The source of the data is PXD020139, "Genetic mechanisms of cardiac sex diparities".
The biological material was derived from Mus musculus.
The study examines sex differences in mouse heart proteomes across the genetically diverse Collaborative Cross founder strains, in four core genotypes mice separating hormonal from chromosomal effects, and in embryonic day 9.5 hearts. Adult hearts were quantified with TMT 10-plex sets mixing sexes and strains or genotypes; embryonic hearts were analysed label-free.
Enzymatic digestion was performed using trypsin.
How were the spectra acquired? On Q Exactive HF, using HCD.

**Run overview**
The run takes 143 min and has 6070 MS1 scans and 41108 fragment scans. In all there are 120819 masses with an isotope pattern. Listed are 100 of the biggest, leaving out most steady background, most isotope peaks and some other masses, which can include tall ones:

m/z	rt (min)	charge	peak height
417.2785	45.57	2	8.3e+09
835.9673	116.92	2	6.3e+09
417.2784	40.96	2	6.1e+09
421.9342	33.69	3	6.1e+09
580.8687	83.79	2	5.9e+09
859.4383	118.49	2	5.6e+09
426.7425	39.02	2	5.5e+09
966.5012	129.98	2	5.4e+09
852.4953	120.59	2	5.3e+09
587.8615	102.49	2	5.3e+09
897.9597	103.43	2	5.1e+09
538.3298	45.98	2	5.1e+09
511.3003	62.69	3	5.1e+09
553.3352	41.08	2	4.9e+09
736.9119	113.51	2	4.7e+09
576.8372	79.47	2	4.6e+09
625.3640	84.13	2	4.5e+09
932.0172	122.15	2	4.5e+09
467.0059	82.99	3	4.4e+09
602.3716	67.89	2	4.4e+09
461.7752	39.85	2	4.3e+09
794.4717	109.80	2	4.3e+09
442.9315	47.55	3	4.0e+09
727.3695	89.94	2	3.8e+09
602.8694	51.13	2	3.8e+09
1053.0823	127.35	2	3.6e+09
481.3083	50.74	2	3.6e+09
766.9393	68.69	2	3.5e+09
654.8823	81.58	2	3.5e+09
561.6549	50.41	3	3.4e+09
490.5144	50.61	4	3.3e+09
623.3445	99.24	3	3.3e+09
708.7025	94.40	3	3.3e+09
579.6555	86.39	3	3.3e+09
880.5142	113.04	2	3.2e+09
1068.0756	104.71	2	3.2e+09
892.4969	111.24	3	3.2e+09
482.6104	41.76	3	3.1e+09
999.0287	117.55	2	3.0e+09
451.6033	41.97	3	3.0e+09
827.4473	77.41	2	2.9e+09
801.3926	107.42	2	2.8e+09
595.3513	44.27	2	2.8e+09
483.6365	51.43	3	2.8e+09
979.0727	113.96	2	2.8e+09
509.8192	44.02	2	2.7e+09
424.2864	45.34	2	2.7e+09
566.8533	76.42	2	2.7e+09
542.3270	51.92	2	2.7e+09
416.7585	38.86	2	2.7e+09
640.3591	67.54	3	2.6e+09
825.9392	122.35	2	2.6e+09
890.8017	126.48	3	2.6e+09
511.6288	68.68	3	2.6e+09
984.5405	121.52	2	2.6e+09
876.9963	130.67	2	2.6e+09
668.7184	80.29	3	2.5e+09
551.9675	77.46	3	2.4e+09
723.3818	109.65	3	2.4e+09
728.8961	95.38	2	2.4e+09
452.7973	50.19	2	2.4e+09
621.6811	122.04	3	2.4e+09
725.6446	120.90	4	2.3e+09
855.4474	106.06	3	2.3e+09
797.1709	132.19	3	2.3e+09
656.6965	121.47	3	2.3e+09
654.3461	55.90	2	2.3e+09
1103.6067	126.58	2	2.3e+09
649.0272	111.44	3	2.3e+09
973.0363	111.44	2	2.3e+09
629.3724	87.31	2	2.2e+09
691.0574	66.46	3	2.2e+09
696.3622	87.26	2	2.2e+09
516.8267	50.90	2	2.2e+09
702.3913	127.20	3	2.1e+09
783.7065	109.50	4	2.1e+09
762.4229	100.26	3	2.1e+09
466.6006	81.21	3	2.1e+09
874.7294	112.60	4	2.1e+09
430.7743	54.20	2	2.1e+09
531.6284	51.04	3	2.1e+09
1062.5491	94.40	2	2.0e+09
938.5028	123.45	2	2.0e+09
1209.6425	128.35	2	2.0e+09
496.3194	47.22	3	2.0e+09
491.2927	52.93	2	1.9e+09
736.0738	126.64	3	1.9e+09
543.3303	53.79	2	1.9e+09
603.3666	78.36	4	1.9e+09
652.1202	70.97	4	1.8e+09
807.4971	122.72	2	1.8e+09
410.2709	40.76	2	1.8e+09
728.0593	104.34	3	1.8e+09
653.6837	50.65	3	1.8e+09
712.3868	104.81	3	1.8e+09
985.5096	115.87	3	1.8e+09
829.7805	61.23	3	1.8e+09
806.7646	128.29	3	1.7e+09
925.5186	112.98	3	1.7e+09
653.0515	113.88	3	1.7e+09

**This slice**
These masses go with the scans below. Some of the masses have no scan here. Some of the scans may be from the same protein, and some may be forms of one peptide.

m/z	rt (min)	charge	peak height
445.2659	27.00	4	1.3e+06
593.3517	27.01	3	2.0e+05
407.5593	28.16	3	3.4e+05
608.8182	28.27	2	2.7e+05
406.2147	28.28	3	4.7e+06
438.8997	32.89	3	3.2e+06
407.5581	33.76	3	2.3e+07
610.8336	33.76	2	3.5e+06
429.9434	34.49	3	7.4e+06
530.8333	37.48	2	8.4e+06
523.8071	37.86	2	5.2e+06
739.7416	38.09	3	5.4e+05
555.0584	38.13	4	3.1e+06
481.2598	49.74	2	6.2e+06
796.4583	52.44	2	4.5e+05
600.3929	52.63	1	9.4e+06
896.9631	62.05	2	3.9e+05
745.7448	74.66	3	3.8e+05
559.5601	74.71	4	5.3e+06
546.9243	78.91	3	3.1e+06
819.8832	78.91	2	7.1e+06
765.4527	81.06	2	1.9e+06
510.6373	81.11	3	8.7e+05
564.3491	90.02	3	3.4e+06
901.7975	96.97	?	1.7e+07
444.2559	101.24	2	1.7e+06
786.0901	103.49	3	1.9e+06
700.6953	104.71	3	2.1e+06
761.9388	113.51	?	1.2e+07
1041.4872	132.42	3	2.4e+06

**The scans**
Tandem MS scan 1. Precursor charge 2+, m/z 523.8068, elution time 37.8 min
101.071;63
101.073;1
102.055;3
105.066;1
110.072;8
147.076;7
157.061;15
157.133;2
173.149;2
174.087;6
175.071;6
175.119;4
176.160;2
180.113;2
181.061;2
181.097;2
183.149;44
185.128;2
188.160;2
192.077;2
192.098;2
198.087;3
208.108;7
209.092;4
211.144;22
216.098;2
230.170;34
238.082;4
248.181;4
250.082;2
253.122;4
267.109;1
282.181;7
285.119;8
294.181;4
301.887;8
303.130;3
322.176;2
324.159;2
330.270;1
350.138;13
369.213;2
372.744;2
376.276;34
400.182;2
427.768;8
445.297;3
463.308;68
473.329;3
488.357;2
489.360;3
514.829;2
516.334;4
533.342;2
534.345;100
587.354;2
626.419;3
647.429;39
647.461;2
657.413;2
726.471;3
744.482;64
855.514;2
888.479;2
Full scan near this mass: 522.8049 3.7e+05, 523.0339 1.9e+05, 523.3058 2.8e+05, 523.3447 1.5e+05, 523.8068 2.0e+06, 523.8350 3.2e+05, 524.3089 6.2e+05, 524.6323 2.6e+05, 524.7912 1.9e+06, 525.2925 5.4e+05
Matched peaks: 101.071: Q immonium, 147.076: a2, 157.061: b2-H2O, 157.133: internal LA-CO, 175.071: b2, 183.149: internal PL-CO, 185.128: internal LA, 198.087: internal SQ-H2O, 211.144: internal PL, 216.098: internal SQ, 230.170: cleaved tag, 282.181: internal PLA, 285.119: b3-H2O, 303.130: b3, 369.213: internal PLAS, 372.744: y5 2+, 376.276: y1, 400.182: b4, 427.768: y6-H2O 2+, 445.297: y2-H2O, 463.308: y2, 516.334: y3-H2O, 534.345: y3, 647.429: y4, 726.471: y5-H2O, 744.482: y5, 855.514: y6-NH3
Top hit: SSQPLASK(tmt)
How sure: 99%
Source protein: High mobility group protein HMG-I/HMG-Y (Hmga1, P17095)

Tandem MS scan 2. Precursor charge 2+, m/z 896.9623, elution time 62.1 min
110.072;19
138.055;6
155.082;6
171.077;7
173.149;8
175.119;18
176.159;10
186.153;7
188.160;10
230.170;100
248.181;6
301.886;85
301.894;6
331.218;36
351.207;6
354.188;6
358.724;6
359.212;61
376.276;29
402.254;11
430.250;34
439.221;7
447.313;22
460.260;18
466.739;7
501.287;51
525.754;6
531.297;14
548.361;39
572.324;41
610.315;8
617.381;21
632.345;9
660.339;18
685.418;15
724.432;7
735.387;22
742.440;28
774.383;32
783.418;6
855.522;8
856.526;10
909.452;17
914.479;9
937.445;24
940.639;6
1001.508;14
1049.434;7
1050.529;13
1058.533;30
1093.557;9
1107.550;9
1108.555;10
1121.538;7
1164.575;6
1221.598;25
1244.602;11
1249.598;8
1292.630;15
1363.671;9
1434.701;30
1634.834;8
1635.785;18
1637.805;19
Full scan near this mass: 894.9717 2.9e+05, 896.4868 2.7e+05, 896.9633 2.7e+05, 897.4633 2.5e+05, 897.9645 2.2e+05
Matched peaks: 175.119: y1, 230.170: cleaved tag, 331.218: a1, 359.212: b1, 402.254: a2, 430.250: b2, 501.287: b3, 572.324: b4, 735.387: b5, 914.479: y12, 1001.508: y13, 1058.533: y14, 1121.538: b11, 1221.598: y15, 1249.598: b13, 1292.630: y16, 1363.671: y17, 1434.701: y18
Top hit: (tmt)-EAAAYGSGGGAAGAGLAGR
How sure: 99%
Source protein: Transcription factor GATA-4 (Gata4, Q08369)

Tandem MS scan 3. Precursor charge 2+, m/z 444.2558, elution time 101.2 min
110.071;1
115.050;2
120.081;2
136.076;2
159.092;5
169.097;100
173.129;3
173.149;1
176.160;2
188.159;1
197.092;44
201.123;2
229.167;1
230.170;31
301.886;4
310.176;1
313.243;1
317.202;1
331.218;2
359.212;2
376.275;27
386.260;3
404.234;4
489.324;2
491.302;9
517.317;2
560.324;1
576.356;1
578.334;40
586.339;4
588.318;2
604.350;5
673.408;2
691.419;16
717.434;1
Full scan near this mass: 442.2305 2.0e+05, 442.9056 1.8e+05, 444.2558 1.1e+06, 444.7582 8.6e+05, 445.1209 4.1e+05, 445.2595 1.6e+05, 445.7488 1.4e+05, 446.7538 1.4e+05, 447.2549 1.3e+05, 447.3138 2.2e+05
Matched peaks: nothing assigned
Top hit: unknown

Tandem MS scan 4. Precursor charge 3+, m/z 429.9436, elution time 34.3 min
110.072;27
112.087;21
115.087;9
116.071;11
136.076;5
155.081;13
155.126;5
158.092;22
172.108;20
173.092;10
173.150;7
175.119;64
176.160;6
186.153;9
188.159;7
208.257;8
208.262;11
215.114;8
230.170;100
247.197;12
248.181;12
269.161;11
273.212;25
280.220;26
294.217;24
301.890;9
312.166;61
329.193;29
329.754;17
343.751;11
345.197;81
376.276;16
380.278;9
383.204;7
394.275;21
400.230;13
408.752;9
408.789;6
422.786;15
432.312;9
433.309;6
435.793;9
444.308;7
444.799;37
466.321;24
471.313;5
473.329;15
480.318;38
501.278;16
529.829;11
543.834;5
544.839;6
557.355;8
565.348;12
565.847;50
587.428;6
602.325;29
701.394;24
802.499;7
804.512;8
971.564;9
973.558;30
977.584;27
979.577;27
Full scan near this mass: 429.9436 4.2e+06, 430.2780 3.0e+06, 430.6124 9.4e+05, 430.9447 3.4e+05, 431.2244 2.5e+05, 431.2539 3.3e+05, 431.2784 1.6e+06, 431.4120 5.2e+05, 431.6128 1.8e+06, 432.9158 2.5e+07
Matched peaks: 112.087: R-NH3 immonium, 158.092: y1-NH3, 175.119: y1, 215.114: y2-NH3, 230.170: cleaved tag, 294.217: b1 2+, 312.166: y3-NH3, 329.193: y3, 343.751: b2 2+, 383.204: y4-NH3, 394.275: b3 2+, 400.230: y4, 435.793: b4-H2O 2+, 444.799: b4 2+, 471.313: b5-H2O 2+, 480.318: b5 2+, 501.278: y5, 557.355: b7 2+, 587.428: b1, 602.325: y6, 701.394: y7
Top hit: (tmt)-K(tmt)VTTAPGR
How sure: 99%
Source protein: High mobility group protein HMG-I/HMG-Y (Hmga1, P17095)

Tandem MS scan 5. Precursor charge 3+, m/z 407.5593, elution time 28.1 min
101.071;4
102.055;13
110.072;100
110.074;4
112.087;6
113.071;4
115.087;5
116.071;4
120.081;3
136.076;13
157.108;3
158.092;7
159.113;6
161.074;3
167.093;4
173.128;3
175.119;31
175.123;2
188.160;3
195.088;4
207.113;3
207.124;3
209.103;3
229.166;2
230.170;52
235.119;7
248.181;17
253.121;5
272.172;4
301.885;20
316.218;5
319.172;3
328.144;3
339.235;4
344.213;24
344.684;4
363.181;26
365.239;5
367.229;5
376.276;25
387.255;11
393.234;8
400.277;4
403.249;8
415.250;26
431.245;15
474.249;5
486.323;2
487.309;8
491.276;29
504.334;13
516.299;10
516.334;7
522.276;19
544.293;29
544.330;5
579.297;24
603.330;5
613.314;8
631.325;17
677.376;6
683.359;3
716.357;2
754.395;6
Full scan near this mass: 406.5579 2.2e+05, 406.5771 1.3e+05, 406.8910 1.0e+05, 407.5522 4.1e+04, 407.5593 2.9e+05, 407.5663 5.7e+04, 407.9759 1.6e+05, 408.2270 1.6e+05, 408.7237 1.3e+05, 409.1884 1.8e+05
Matched peaks: nothing assigned
Top hit: no peptide assigned

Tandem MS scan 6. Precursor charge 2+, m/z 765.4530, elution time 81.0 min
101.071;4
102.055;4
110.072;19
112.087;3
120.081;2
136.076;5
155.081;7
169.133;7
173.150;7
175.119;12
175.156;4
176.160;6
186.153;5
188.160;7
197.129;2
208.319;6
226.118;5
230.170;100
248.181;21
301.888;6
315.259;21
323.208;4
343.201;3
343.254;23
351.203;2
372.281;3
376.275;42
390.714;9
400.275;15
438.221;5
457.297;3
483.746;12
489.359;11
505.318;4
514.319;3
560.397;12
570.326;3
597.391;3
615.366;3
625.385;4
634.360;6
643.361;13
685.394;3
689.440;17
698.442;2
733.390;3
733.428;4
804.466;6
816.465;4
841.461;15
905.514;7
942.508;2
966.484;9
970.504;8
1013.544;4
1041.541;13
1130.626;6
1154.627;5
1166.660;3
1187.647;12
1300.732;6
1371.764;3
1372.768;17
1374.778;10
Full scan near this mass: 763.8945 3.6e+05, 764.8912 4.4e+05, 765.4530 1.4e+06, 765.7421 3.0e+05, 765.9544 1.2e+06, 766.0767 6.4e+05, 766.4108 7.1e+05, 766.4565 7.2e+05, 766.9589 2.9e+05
Matched peaks: 101.071: Q immonium, 102.055: E immonium, 230.170: cleaved tag, 315.259: a1, 343.254: b1, 372.281: a2, 376.275: y1, 400.275: b2, 489.359: y2, 560.397: y3, 597.391: a4, 625.385: b4, 689.440: y4, 804.466: y5, 841.461: b6, 905.514: y6, 942.508: a7, 970.504: b7, 1013.544: a8, 1041.541: b8, 1130.626: y8, 1154.627: b9, 1187.647: y9
Top hit: (tmt)-LGPQTDEAIK(tmt)
How sure: 99%
Source protein: Ferrochelatase, mitochondrial (Fech, P22315)

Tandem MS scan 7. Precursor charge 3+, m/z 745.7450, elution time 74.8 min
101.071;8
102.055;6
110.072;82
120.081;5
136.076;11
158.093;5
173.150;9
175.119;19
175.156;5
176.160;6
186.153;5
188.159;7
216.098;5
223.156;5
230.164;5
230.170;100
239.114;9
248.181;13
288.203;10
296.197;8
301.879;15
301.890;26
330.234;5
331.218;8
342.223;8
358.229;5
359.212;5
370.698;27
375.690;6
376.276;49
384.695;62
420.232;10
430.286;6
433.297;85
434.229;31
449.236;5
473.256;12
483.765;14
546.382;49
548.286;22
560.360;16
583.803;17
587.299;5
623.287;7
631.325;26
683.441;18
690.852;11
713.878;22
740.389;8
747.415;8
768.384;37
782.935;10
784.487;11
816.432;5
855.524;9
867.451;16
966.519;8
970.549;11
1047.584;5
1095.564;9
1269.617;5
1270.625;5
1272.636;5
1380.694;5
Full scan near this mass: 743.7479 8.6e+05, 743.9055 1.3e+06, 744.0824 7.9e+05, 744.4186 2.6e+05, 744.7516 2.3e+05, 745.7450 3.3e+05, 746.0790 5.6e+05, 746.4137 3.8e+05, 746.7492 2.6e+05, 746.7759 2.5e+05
Matched peaks: 101.071: Q immonium, 102.055: E immonium, 110.072: H immonium, 230.170: cleaved tag, 239.114: internal TH, 330.234: a1, 342.223: y4 2+, 358.229: b1, 375.690: b5-H2O 2+, 376.276: y1, 384.695: b5 2+, 433.297: y2, 434.229: b6 2+, 473.256: b2, 483.765: b7 2+, 546.382: y3, 548.286: b8 2+, 583.803: b9 2+, 631.325: b4, 683.441: y4, 690.852: b11 2+, 740.389: a5, 768.384: b5, 784.487: y5, 855.524: y6, 867.451: b6, 966.519: b7, 970.549: y7, 1095.564: b8, 1380.694: b11
Top hit: (tmt)-QDGTHVVEAVDATHIGK(tmt)
How sure: 99%
Source protein: Coagulation factor XIII A chain (F13a1, Q8BH61)

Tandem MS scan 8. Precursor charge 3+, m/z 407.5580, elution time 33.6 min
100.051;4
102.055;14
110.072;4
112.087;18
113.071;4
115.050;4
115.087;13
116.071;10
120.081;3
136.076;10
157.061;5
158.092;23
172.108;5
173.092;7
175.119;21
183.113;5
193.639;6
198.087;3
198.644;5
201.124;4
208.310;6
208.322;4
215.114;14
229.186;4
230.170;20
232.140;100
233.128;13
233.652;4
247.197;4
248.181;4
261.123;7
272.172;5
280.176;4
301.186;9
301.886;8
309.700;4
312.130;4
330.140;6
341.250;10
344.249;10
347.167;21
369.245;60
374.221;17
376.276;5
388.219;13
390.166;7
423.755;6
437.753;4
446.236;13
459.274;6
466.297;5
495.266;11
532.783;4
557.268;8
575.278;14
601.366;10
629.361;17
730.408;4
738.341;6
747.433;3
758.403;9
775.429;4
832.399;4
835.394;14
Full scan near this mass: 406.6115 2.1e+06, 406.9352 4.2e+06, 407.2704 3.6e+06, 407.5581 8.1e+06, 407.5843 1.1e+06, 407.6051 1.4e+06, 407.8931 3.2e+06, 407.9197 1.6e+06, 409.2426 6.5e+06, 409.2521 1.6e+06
Matched peaks: 102.055: E immonium, 112.087: R-NH3 immonium, 136.076: Y immonium, 158.092: y1-NH3, 175.119: y1, 193.639: b1 2+, 215.114: y2-NH3, 230.170: cleaved tag, 232.140: y2, 233.128: internal PY-CO, 233.652: b2-NH3 2+, 261.123: internal PY, 330.140: y3-NH3, 347.167: y3, 388.219: b4 2+, 390.166: internal PYE, 437.753: b5 2+, 446.236: y4, 466.297: b2-NH3, 495.266: b6 2+, 557.268: y5-H2O, 575.278: y5, 629.361: b3-NH3, 738.341: y6, 747.433: a4, 758.403: b4-NH3, 775.429: b4, 835.394: y7
Top hit: (tmt)-RPYEVDGR
How sure: 99%
Source protein: Scaffold attachment factor B1 (Safb, D3YXK2)

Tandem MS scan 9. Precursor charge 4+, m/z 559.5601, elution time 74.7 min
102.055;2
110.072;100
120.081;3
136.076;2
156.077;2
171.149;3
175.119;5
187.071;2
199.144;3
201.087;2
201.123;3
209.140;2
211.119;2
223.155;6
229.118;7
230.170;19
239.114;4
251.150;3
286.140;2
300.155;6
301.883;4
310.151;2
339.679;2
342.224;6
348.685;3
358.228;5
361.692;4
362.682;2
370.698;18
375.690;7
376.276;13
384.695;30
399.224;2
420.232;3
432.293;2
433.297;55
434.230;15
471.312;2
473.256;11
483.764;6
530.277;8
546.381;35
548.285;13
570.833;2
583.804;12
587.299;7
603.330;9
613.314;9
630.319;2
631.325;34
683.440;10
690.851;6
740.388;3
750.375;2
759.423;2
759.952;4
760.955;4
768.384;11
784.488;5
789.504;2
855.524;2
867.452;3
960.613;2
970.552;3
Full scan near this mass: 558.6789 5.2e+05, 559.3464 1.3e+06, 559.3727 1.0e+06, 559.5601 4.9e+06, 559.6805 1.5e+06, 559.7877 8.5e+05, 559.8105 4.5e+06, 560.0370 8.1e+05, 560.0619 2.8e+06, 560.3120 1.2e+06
The same neutral mass as scan 7, in a different charge state and at about the same time. The peaks in common include that scan's y1, y2, y3, y4, y4 2+, y5, y6 and y7.
Matched peaks: 102.055: E immonium, 110.072: H immonium, 171.149: internal VV-CO, 187.071: internal DA, 199.144: internal VV, 201.087: internal EA, 201.123: internal VE-CO, 211.119: internal TH-CO, 223.155: internal HI-CO, 229.118: internal VE, 230.170: cleaved tag, 239.114: internal TH, 251.150: internal HI, 286.140: internal AVD, 300.155: internal VEA, 310.151: internal ATH, 342.224: y4 2+, 358.228: b1, 375.690: b5-H2O 2+, 376.276: y1, 384.695: b5 2+, 399.224: internal VVEA, 433.297: y2, 434.230: b6 2+, 473.256: b2, 483.764: b7 2+, 530.277: b3, 546.381: y3, 548.285: b8 2+, 570.833: y9 2+, 583.804: b9 2+, 603.330: a4, 613.314: b4-H2O, 631.325: b4, 683.440: y4, 690.851: b11 2+, 740.388: a5, 750.375: b5-H2O, 768.384: b5, 784.488: y5, 855.524: y6, 867.452: b6, 970.552: y7
Top hit: (tmt)-QDGTHVVEAVDATHIGK(tmt)
How sure: 99%
Source protein: Coagulation factor XIII A chain (F13a1, Q8BH61)

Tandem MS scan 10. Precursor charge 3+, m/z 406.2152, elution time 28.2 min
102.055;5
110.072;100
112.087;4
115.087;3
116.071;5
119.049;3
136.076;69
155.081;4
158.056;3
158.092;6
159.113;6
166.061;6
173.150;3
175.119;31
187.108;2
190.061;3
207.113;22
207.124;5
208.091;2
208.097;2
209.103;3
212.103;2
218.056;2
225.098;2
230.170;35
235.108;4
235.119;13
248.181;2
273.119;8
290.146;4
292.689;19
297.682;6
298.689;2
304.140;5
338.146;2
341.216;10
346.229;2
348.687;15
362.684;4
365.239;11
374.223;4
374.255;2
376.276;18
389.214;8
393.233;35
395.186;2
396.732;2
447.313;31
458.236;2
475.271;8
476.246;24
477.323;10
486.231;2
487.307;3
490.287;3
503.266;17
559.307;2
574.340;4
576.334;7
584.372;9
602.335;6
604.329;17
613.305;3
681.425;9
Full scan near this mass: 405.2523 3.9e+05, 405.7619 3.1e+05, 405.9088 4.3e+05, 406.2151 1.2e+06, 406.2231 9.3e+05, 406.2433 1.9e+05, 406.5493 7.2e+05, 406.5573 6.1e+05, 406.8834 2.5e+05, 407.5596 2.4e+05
Matched peaks: 110.072: H immonium, 112.087: R-NH3 immonium, 136.076: Y immonium, 158.092: y1-NH3, 159.113: internal SV-CO, 175.119: y1, 187.108: internal SV, 212.103: internal PN, 225.098: internal HS, 230.170: cleaved tag, 273.119: y2-NH3, 290.146: y2, 362.684: b4-NH3 2+, 365.239: a1, 389.214: y3, 393.233: b1, 458.236: y4-H2O, 476.246: y4, 490.287: b2, 576.334: a3, 604.329: b3, 613.305: y5
Top hit: (tmt)-YPNHSVDR
How sure: 99%
Source protein: Scaffold attachment factor B1 (Safb, D3YXK2)

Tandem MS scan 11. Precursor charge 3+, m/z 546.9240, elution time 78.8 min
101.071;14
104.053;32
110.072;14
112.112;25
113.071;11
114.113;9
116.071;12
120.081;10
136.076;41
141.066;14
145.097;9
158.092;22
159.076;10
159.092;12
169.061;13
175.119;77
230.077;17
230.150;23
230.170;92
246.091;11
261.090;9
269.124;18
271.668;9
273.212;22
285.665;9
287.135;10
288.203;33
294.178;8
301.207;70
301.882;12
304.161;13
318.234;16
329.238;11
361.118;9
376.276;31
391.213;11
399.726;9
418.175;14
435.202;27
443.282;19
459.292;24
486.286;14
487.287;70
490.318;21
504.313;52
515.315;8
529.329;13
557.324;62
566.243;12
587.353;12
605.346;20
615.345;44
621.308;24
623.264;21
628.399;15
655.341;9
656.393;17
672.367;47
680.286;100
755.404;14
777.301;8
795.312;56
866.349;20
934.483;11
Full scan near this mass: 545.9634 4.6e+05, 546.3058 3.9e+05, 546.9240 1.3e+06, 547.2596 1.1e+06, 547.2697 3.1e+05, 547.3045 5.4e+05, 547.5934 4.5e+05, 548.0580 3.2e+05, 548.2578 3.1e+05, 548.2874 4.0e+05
Matched peaks: 101.071: Q immonium, 104.053: M immonium, 141.066: internal GT-H2O, 158.092: y1-NH3, 159.076: internal GT, 159.092: W immonium, 175.119: y1, 230.077: internal DGG, 230.170: cleaved tag, 246.091: internal GGM, 261.090: internal ME, 273.212: a1, 287.135: y2-NH3, 301.207: b1, 304.161: y2, 361.118: internal DGGM, 418.175: y3-NH3, 435.202: y3, 459.292: a2, 487.287: b2, 566.243: y4, 587.353: a3, 615.345: b3, 623.264: y5, 655.341: b4-NH3, 672.367: b4, 680.286: y6, 755.404: b5-H2O, 777.301: y7-H2O, 795.312: y7, 866.349: y8
Top hit: (tmt)-AWQGTADGGMMER
How sure: 99%
Source protein: Scaffold attachment factor B1 (Safb, D3YXK2)

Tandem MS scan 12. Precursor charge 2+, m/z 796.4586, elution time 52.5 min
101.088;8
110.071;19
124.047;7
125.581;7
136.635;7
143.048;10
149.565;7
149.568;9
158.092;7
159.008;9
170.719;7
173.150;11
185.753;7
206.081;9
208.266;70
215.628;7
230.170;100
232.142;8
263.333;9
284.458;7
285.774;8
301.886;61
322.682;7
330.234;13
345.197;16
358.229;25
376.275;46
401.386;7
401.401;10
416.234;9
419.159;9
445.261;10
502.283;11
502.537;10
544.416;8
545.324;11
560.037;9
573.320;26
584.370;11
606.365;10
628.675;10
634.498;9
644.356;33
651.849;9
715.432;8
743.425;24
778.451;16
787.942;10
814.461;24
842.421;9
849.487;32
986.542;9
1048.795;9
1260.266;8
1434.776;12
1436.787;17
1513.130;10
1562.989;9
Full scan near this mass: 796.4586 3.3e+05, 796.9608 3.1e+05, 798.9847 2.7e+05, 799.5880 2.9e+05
Matched peaks: 230.170: cleaved tag, 330.234: a1, 358.229: b1, 376.275: y1, 445.261: b2, 502.283: b3, 545.324: a4, 573.320: b4, 606.365: y3, 644.356: b5, 715.432: a6, 743.425: b6, 778.451: y5, 787.942: precursor-NH3 2+, 814.461: b7, 849.487: y6, 986.542: b9
Top hit: (tmt)-QSGAAVAATTEK(tmt)
How sure: 99%
Source protein: Ferrochelatase, mitochondrial (Fech, P22315)

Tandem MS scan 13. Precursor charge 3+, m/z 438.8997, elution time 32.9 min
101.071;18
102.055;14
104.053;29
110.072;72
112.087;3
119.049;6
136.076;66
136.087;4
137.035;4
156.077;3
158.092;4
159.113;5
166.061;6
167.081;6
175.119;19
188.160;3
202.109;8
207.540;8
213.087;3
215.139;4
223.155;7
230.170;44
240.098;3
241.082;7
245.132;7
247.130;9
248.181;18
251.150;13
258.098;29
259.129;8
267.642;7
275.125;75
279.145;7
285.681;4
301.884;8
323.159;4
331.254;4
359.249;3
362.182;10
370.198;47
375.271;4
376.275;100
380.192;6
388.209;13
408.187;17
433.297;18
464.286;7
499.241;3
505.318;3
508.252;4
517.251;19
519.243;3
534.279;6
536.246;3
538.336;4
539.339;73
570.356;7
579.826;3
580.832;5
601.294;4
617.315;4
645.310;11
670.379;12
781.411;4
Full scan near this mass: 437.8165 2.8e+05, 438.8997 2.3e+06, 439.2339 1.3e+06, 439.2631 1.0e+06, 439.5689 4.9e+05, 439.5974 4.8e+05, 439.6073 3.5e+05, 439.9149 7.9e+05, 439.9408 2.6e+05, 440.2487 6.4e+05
Matched peaks: 101.071: Q immonium, 102.055: E immonium, 104.053: M immonium, 110.072: H immonium, 136.076: Y immonium, 223.155: internal HL-CO, 230.170: cleaved tag, 247.130: a2, 251.150: internal HL, 259.129: b4 2+, 275.125: b2, 323.159: b5 2+, 359.249: y1-NH3, 362.182: internal HLE-H2O, 370.198: b3-H2O, 376.275: y1, 380.192: internal HLE, 388.209: b3, 499.241: b4-H2O, 508.252: internal HLEQ, 517.251: b4, 539.339: y2, 617.315: a5, 645.310: b5, 670.379: y3, 781.411: y4-NH3
Top hit: HHLEQMYK(tmt)
How sure: 99%
Source protein: Transmembrane protein 201 (Tmem201, A2A8U2)

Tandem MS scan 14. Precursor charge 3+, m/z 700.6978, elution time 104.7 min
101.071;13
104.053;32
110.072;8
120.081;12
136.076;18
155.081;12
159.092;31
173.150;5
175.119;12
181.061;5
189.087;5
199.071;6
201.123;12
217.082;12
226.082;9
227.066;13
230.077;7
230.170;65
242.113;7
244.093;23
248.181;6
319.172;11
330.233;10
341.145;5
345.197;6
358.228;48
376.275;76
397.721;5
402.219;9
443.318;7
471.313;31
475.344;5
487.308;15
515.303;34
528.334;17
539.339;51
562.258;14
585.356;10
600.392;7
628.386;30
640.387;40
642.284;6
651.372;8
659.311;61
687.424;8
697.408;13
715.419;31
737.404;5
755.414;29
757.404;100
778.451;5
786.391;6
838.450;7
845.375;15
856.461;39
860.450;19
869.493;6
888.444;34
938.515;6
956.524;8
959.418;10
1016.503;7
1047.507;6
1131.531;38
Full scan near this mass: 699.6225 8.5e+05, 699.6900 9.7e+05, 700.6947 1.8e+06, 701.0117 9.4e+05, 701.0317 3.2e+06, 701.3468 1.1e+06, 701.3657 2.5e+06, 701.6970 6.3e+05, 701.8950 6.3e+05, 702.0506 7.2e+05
Matched peaks: 101.071: Q immonium, 104.053: M immonium, 136.076: Y immonium, 189.087: internal TD-CO, 199.071: internal TD-H2O, 217.082: internal TD, 230.077: internal GGD, 230.170: cleaved tag, 244.093: internal QD, 330.233: a1, 358.228: b1, 376.275: y1, 443.318: a2, 471.313: b2, 528.334: b3, 539.339: y2, 585.356: b4, 640.387: y3, 737.404: y4-H2O, 755.414: y4, 757.404: b6, 838.450: y5-H2O, 856.461: y5, 860.450: a7, 888.444: b7, 1016.503: b8, 1131.531: b9
Top hit: (tmt)-QIGGDGMQDITDTYK(tmt)
How sure: 99%
Source protein: Coagulation factor XIII A chain (F13a1, Q8BH61)

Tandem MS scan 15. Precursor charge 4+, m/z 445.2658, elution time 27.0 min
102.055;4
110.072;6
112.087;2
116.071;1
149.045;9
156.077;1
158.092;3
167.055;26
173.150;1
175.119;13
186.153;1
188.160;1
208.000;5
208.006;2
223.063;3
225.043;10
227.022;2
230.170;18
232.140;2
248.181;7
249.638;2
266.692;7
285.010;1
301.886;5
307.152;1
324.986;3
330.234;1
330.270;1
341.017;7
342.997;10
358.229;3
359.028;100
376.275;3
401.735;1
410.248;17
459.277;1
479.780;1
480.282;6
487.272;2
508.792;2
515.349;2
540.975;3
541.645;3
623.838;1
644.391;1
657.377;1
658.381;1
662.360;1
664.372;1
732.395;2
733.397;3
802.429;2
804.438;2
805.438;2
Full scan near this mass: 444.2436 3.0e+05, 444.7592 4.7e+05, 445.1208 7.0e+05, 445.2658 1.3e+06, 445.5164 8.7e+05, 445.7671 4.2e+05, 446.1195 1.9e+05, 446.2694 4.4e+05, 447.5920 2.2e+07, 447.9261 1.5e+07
Matched peaks: 102.055: E immonium, 112.087: R-NH3 immonium, 158.092: y1-NH3, 175.119: y1, 230.170: cleaved tag, 266.692: y2 2+, 330.234: a1, 358.229: b1, 401.735: y5-NH3 2+, 410.248: y5 2+, 459.277: a2, 480.282: b4 2+, 487.272: b2, 508.792: b5 2+, 515.349: y2-NH3, 623.838: b7 2+, 644.391: y3-NH3
Top hit: (tmt)-QEK(tmt)DGTEK(tmt)R
How sure: 99%
Source protein: High mobility group protein HMG-I/HMG-Y (Hmga1, P17095)

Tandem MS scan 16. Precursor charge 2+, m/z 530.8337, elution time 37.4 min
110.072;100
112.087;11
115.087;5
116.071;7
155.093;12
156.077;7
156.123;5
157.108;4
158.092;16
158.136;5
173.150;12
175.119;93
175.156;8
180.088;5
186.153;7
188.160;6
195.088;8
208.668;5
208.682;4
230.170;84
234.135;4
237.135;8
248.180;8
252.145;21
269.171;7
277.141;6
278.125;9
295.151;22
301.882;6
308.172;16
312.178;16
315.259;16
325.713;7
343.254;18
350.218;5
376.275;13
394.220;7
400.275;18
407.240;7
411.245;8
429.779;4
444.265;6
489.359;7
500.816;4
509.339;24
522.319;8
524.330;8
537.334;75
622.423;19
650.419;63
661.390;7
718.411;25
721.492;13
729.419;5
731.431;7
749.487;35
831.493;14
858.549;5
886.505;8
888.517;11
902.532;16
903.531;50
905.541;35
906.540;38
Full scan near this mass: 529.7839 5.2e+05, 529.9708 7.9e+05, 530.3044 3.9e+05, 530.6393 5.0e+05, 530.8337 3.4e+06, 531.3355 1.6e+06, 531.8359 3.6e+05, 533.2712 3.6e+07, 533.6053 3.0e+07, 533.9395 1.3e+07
Matched peaks: 110.072: H immonium, 112.087: R-NH3 immonium, 157.108: y1-H2O, 158.092: y1-NH3, 175.119: y1, 195.088: internal GH, 230.170: cleaved tag, 237.135: internal VH, 295.151: y2-NH3, 308.172: internal GHL, 312.178: y2, 315.259: a1, 325.713: b4 2+, 343.254: b1, 350.218: internal HLV, 394.220: y3-NH3, 400.275: b2, 407.240: internal GHLV, 411.245: y3, 509.339: a3, 522.319: precursor-NH3 2+, 524.330: y4, 537.334: b3, 622.423: a4, 650.419: b4, 661.390: y5, 718.411: y6, 721.492: a5, 749.487: b5
Top hit: (tmt)-LGHLVHR
How sure: 99%
Source protein: Large ribosomal subunit protein eL8 (Rpl7a, P12970)

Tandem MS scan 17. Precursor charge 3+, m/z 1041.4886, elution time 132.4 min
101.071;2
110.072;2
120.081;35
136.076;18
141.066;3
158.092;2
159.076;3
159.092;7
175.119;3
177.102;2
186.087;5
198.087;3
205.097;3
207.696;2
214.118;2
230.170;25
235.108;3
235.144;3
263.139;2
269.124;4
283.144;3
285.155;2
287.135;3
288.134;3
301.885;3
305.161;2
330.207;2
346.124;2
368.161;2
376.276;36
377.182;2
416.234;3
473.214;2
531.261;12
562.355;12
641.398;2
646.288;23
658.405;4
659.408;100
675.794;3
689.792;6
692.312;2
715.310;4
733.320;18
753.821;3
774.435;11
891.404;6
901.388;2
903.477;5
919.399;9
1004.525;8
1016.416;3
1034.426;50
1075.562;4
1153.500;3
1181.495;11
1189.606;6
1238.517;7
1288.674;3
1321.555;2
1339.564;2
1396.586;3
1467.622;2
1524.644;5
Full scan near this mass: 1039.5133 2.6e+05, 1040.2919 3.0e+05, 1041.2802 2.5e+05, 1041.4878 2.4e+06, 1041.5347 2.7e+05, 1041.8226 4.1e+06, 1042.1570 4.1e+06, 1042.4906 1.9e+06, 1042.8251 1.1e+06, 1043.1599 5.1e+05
Matched peaks: 120.081: F immonium, 136.076: Y immonium, 141.066: internal GT-H2O, 158.092: internal NA-CO, 159.076: internal GT, 159.092: W immonium, 177.102: internal FG-CO, 186.087: internal NA, 205.097: internal FG, 214.118: internal VN, 230.170: cleaved tag, 235.144: internal YV-CO, 263.139: internal YV, 269.124: internal NAT-H2O, 285.155: internal VNA, 287.135: internal NAT, 330.207: y3 2+, 346.124: internal TED, 368.161: internal GFY, 376.276: y1, 377.182: internal YVN, 416.234: b2, 531.261: b3, 562.355: y2, 641.398: y3-H2O, 646.288: b4, 659.408: y3, 715.310: b5-H2O, 733.320: b5, 774.435: y4, 891.404: a6, 901.388: b6-H2O, 903.477: y5, 919.399: b6, 1004.525: y6, 1016.416: b7-H2O, 1034.426: b7, 1075.562: y7, 1153.500: a8, 1181.495: b8, 1189.606: y8, 1238.517: b9, 1288.674: y9, 1321.555: b10-H2O, 1339.564: b10, 1396.586: b11, 1467.622: b12, 1524.644: b13
Top hit: (tmt)-GEDDSWDFGTGAGFYVNATEDPWK(tmt)
How sure: 99%
Source protein: S-formylglutathione hydrolase (Esd, Q9R0P3)

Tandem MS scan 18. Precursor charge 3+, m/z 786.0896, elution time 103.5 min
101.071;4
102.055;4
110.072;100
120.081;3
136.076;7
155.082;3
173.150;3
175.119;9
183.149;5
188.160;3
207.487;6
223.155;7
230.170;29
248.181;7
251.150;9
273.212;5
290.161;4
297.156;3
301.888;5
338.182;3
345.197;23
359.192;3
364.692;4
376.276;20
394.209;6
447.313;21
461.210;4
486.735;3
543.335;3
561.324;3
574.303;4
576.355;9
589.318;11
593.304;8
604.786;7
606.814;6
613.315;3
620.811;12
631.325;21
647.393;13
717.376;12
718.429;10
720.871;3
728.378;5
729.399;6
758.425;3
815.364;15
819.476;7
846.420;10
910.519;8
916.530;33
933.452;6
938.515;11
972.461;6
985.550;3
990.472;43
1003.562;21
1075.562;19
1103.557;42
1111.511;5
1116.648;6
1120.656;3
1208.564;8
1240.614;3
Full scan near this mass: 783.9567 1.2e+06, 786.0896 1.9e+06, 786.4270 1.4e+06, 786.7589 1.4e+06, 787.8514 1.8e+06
Matched peaks: 101.071: Q immonium, 102.055: E immonium, 110.072: H immonium, 120.081: F immonium, 223.155: internal LH-CO, 230.170: cleaved tag, 251.150: internal LH, 338.182: internal HLS, 345.197: b1, 376.276: y1, 447.313: y2, 561.324: a3, 576.355: y3, 589.318: b3, 620.811: b9 2+, 647.393: y4, 717.376: b4, 718.429: y5, 720.871: b11 2+, 819.476: y6, 846.420: b5, 916.530: y7, 933.452: b6, 972.461: b7-H2O, 985.550: y8-H2O, 990.472: b7, 1003.562: y8, 1075.562: a8, 1103.557: b8, 1116.648: y9, 1240.614: b9
Top hit: (tmt)-DPFQESGLHLSPTAAEAK(tmt)
How sure: 99%
Source protein: Na(+)/H(+) exchange regulatory cofactor NHE-RF2 (Nherf2, Q9JHL1)

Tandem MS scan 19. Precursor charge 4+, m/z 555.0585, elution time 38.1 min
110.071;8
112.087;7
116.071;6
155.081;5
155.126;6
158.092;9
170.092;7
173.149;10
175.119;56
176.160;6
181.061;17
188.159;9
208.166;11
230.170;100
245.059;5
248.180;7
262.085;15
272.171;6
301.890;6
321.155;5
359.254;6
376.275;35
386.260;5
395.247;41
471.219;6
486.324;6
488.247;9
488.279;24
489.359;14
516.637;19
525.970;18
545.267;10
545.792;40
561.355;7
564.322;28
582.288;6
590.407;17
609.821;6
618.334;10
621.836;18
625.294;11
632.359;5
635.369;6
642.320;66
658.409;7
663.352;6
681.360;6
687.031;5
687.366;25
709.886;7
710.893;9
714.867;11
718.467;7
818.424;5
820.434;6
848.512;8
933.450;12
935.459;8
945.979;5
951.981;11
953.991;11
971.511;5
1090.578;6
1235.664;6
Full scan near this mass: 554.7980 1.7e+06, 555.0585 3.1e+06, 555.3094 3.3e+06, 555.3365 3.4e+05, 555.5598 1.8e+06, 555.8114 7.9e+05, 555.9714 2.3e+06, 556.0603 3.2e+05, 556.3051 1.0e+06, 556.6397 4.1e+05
Matched peaks: 112.087: R-NH3 immonium, 155.081: internal PG, 158.092: y1-NH3, 175.119: y1, 230.170: cleaved tag, 395.247: b3 2+, 471.219: y4-NH3, 486.324: internal QK(tmt), 488.247: y4, 488.279: b5 2+, 525.970: b8 3+, 545.267: y5, 545.792: b6 2+, 564.322: y8 2+, 609.821: b7 2+, 621.836: y9 2+, 625.294: y6-NH3, 642.320: y6, 714.867: y11 2+, 1090.578: b6
Top hit: (tmt)-SK(tmt)DADDQK(tmt)PGPSER
How sure: 99%
Source protein: Scaffold attachment factor B1 (Safb, D3YXK2)

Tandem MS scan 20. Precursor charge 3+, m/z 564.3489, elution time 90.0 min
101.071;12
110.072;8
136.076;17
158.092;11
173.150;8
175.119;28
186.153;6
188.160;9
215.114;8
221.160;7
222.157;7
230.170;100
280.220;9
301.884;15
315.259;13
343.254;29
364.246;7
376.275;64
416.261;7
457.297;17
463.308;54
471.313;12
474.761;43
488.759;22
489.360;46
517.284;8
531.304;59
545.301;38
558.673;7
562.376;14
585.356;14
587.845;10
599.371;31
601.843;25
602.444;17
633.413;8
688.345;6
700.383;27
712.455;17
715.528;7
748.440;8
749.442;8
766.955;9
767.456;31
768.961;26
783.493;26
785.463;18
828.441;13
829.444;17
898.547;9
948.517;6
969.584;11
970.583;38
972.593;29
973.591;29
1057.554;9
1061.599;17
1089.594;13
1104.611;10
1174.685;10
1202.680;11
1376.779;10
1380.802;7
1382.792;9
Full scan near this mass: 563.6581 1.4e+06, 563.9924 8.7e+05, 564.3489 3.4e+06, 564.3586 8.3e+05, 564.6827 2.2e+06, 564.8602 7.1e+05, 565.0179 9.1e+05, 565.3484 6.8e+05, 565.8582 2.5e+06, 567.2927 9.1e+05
Matched peaks: 230.170: cleaved tag, 376.275: y1, 489.360: y2, 558.673: precursor-NH3 3+, 601.843: b7 2+, 1104.611: y8, 1174.685: a7, 1202.680: b7
Top hit: (tmt)-K(tmt)ADLNSDIK(tmt)
How sure: 55%
Could also be: (tmt)-LQFERADLLK(tmt) - 15%
Different peptides fit this precursor.
Source protein: Major urinary protein 4 (Mup4, P11590), if the peptide is right
Looks chimeric with: (tmt)-LNQDQLDAVSK(tmt), charge 3, m/z 563.66; its peaks: 457.297: b2, 463.308: y2, 562.376: y3, 585.356: b3, 633.413: y4, 700.383: b4, 748.440: y5, 828.441: b5

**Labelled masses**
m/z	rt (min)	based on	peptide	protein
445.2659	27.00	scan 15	(tmt)-QEK(tmt)DGTEK(tmt)R	Hmga1
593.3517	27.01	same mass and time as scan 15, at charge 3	(tmt)-QEK(tmt)DGTEK(tmt)R	Hmga1
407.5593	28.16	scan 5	unknown	-
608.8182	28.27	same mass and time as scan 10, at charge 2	(tmt)-YPNHSVDR	Safb
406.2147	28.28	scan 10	(tmt)-YPNHSVDR	Safb
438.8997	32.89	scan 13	HHLEQMYK(tmt)	Tmem201
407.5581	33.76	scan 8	(tmt)-RPYEVDGR	Safb
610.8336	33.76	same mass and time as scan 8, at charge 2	(tmt)-RPYEVDGR	Safb
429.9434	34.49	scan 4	(tmt)-K(tmt)VTTAPGR	Hmga1
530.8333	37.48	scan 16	(tmt)-LGHLVHR	Rpl7a
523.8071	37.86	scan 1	SSQPLASK(tmt)	Hmga1
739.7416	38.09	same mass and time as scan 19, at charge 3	(tmt)-SK(tmt)DADDQK(tmt)PGPSER	Safb
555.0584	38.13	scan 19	(tmt)-SK(tmt)DADDQK(tmt)PGPSER	Safb
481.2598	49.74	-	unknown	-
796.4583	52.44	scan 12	(tmt)-QSGAAVAATTEK(tmt)	Fech
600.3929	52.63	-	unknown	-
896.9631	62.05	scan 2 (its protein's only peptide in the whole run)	(tmt)-EAAAYGSGGGAAGAGLAGR	Gata4 (rests on one peptide)
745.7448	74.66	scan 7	(tmt)-QDGTHVVEAVDATHIGK(tmt)	F13a1
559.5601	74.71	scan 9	(tmt)-QDGTHVVEAVDATHIGK(tmt)	F13a1
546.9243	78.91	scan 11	(tmt)-AWQGTADGGMMER	Safb
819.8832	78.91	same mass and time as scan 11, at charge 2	(tmt)-AWQGTADGGMMER	Safb
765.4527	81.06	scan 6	(tmt)-LGPQTDEAIK(tmt)	Fech
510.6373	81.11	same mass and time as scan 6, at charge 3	(tmt)-LGPQTDEAIK(tmt)	Fech
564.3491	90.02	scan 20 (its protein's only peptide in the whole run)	(tmt)-K(tmt)ADLNSDIK(tmt) (uncertain)	Mup4, if the peptide is right (rests on one peptide)
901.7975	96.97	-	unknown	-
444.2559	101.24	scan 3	unknown	-
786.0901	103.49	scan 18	(tmt)-DPFQESGLHLSPTAAEAK(tmt)	Nherf2
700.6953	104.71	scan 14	(tmt)-QIGGDGMQDITDTYK(tmt)	F13a1
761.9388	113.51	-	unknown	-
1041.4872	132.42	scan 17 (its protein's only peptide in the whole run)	(tmt)-GEDDSWDFGTGAGFYVNATEDPWK(tmt)	Esd (rests on one peptide)

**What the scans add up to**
- Scans 1, 4 and 15: 3 peptides of High mobility group protein HMG-I/HMG-Y (Hmga1, P17095). These scans cover residues 8-24 and 74-81 of its 107 residues.
- Scans 6 and 12: 2 peptides of Ferrochelatase, mitochondrial (Fech, P22315). These scans cover residues 37-48 and 310-319 of its 422 residues.
- Scans 7, 9 and 14: 2 peptides of Coagulation factor XIII A chain (F13a1, Q8BH61). These scans cover residues 447-463 and 469-483 of its 732 residues.
- Scans 8, 10, 11 and 19: 4 peptides of Scaffold attachment factor B1 (Safb, D3YXK2). These scans cover residues 558-571, 733-740, 779-786 and 854-866 of its 937 residues.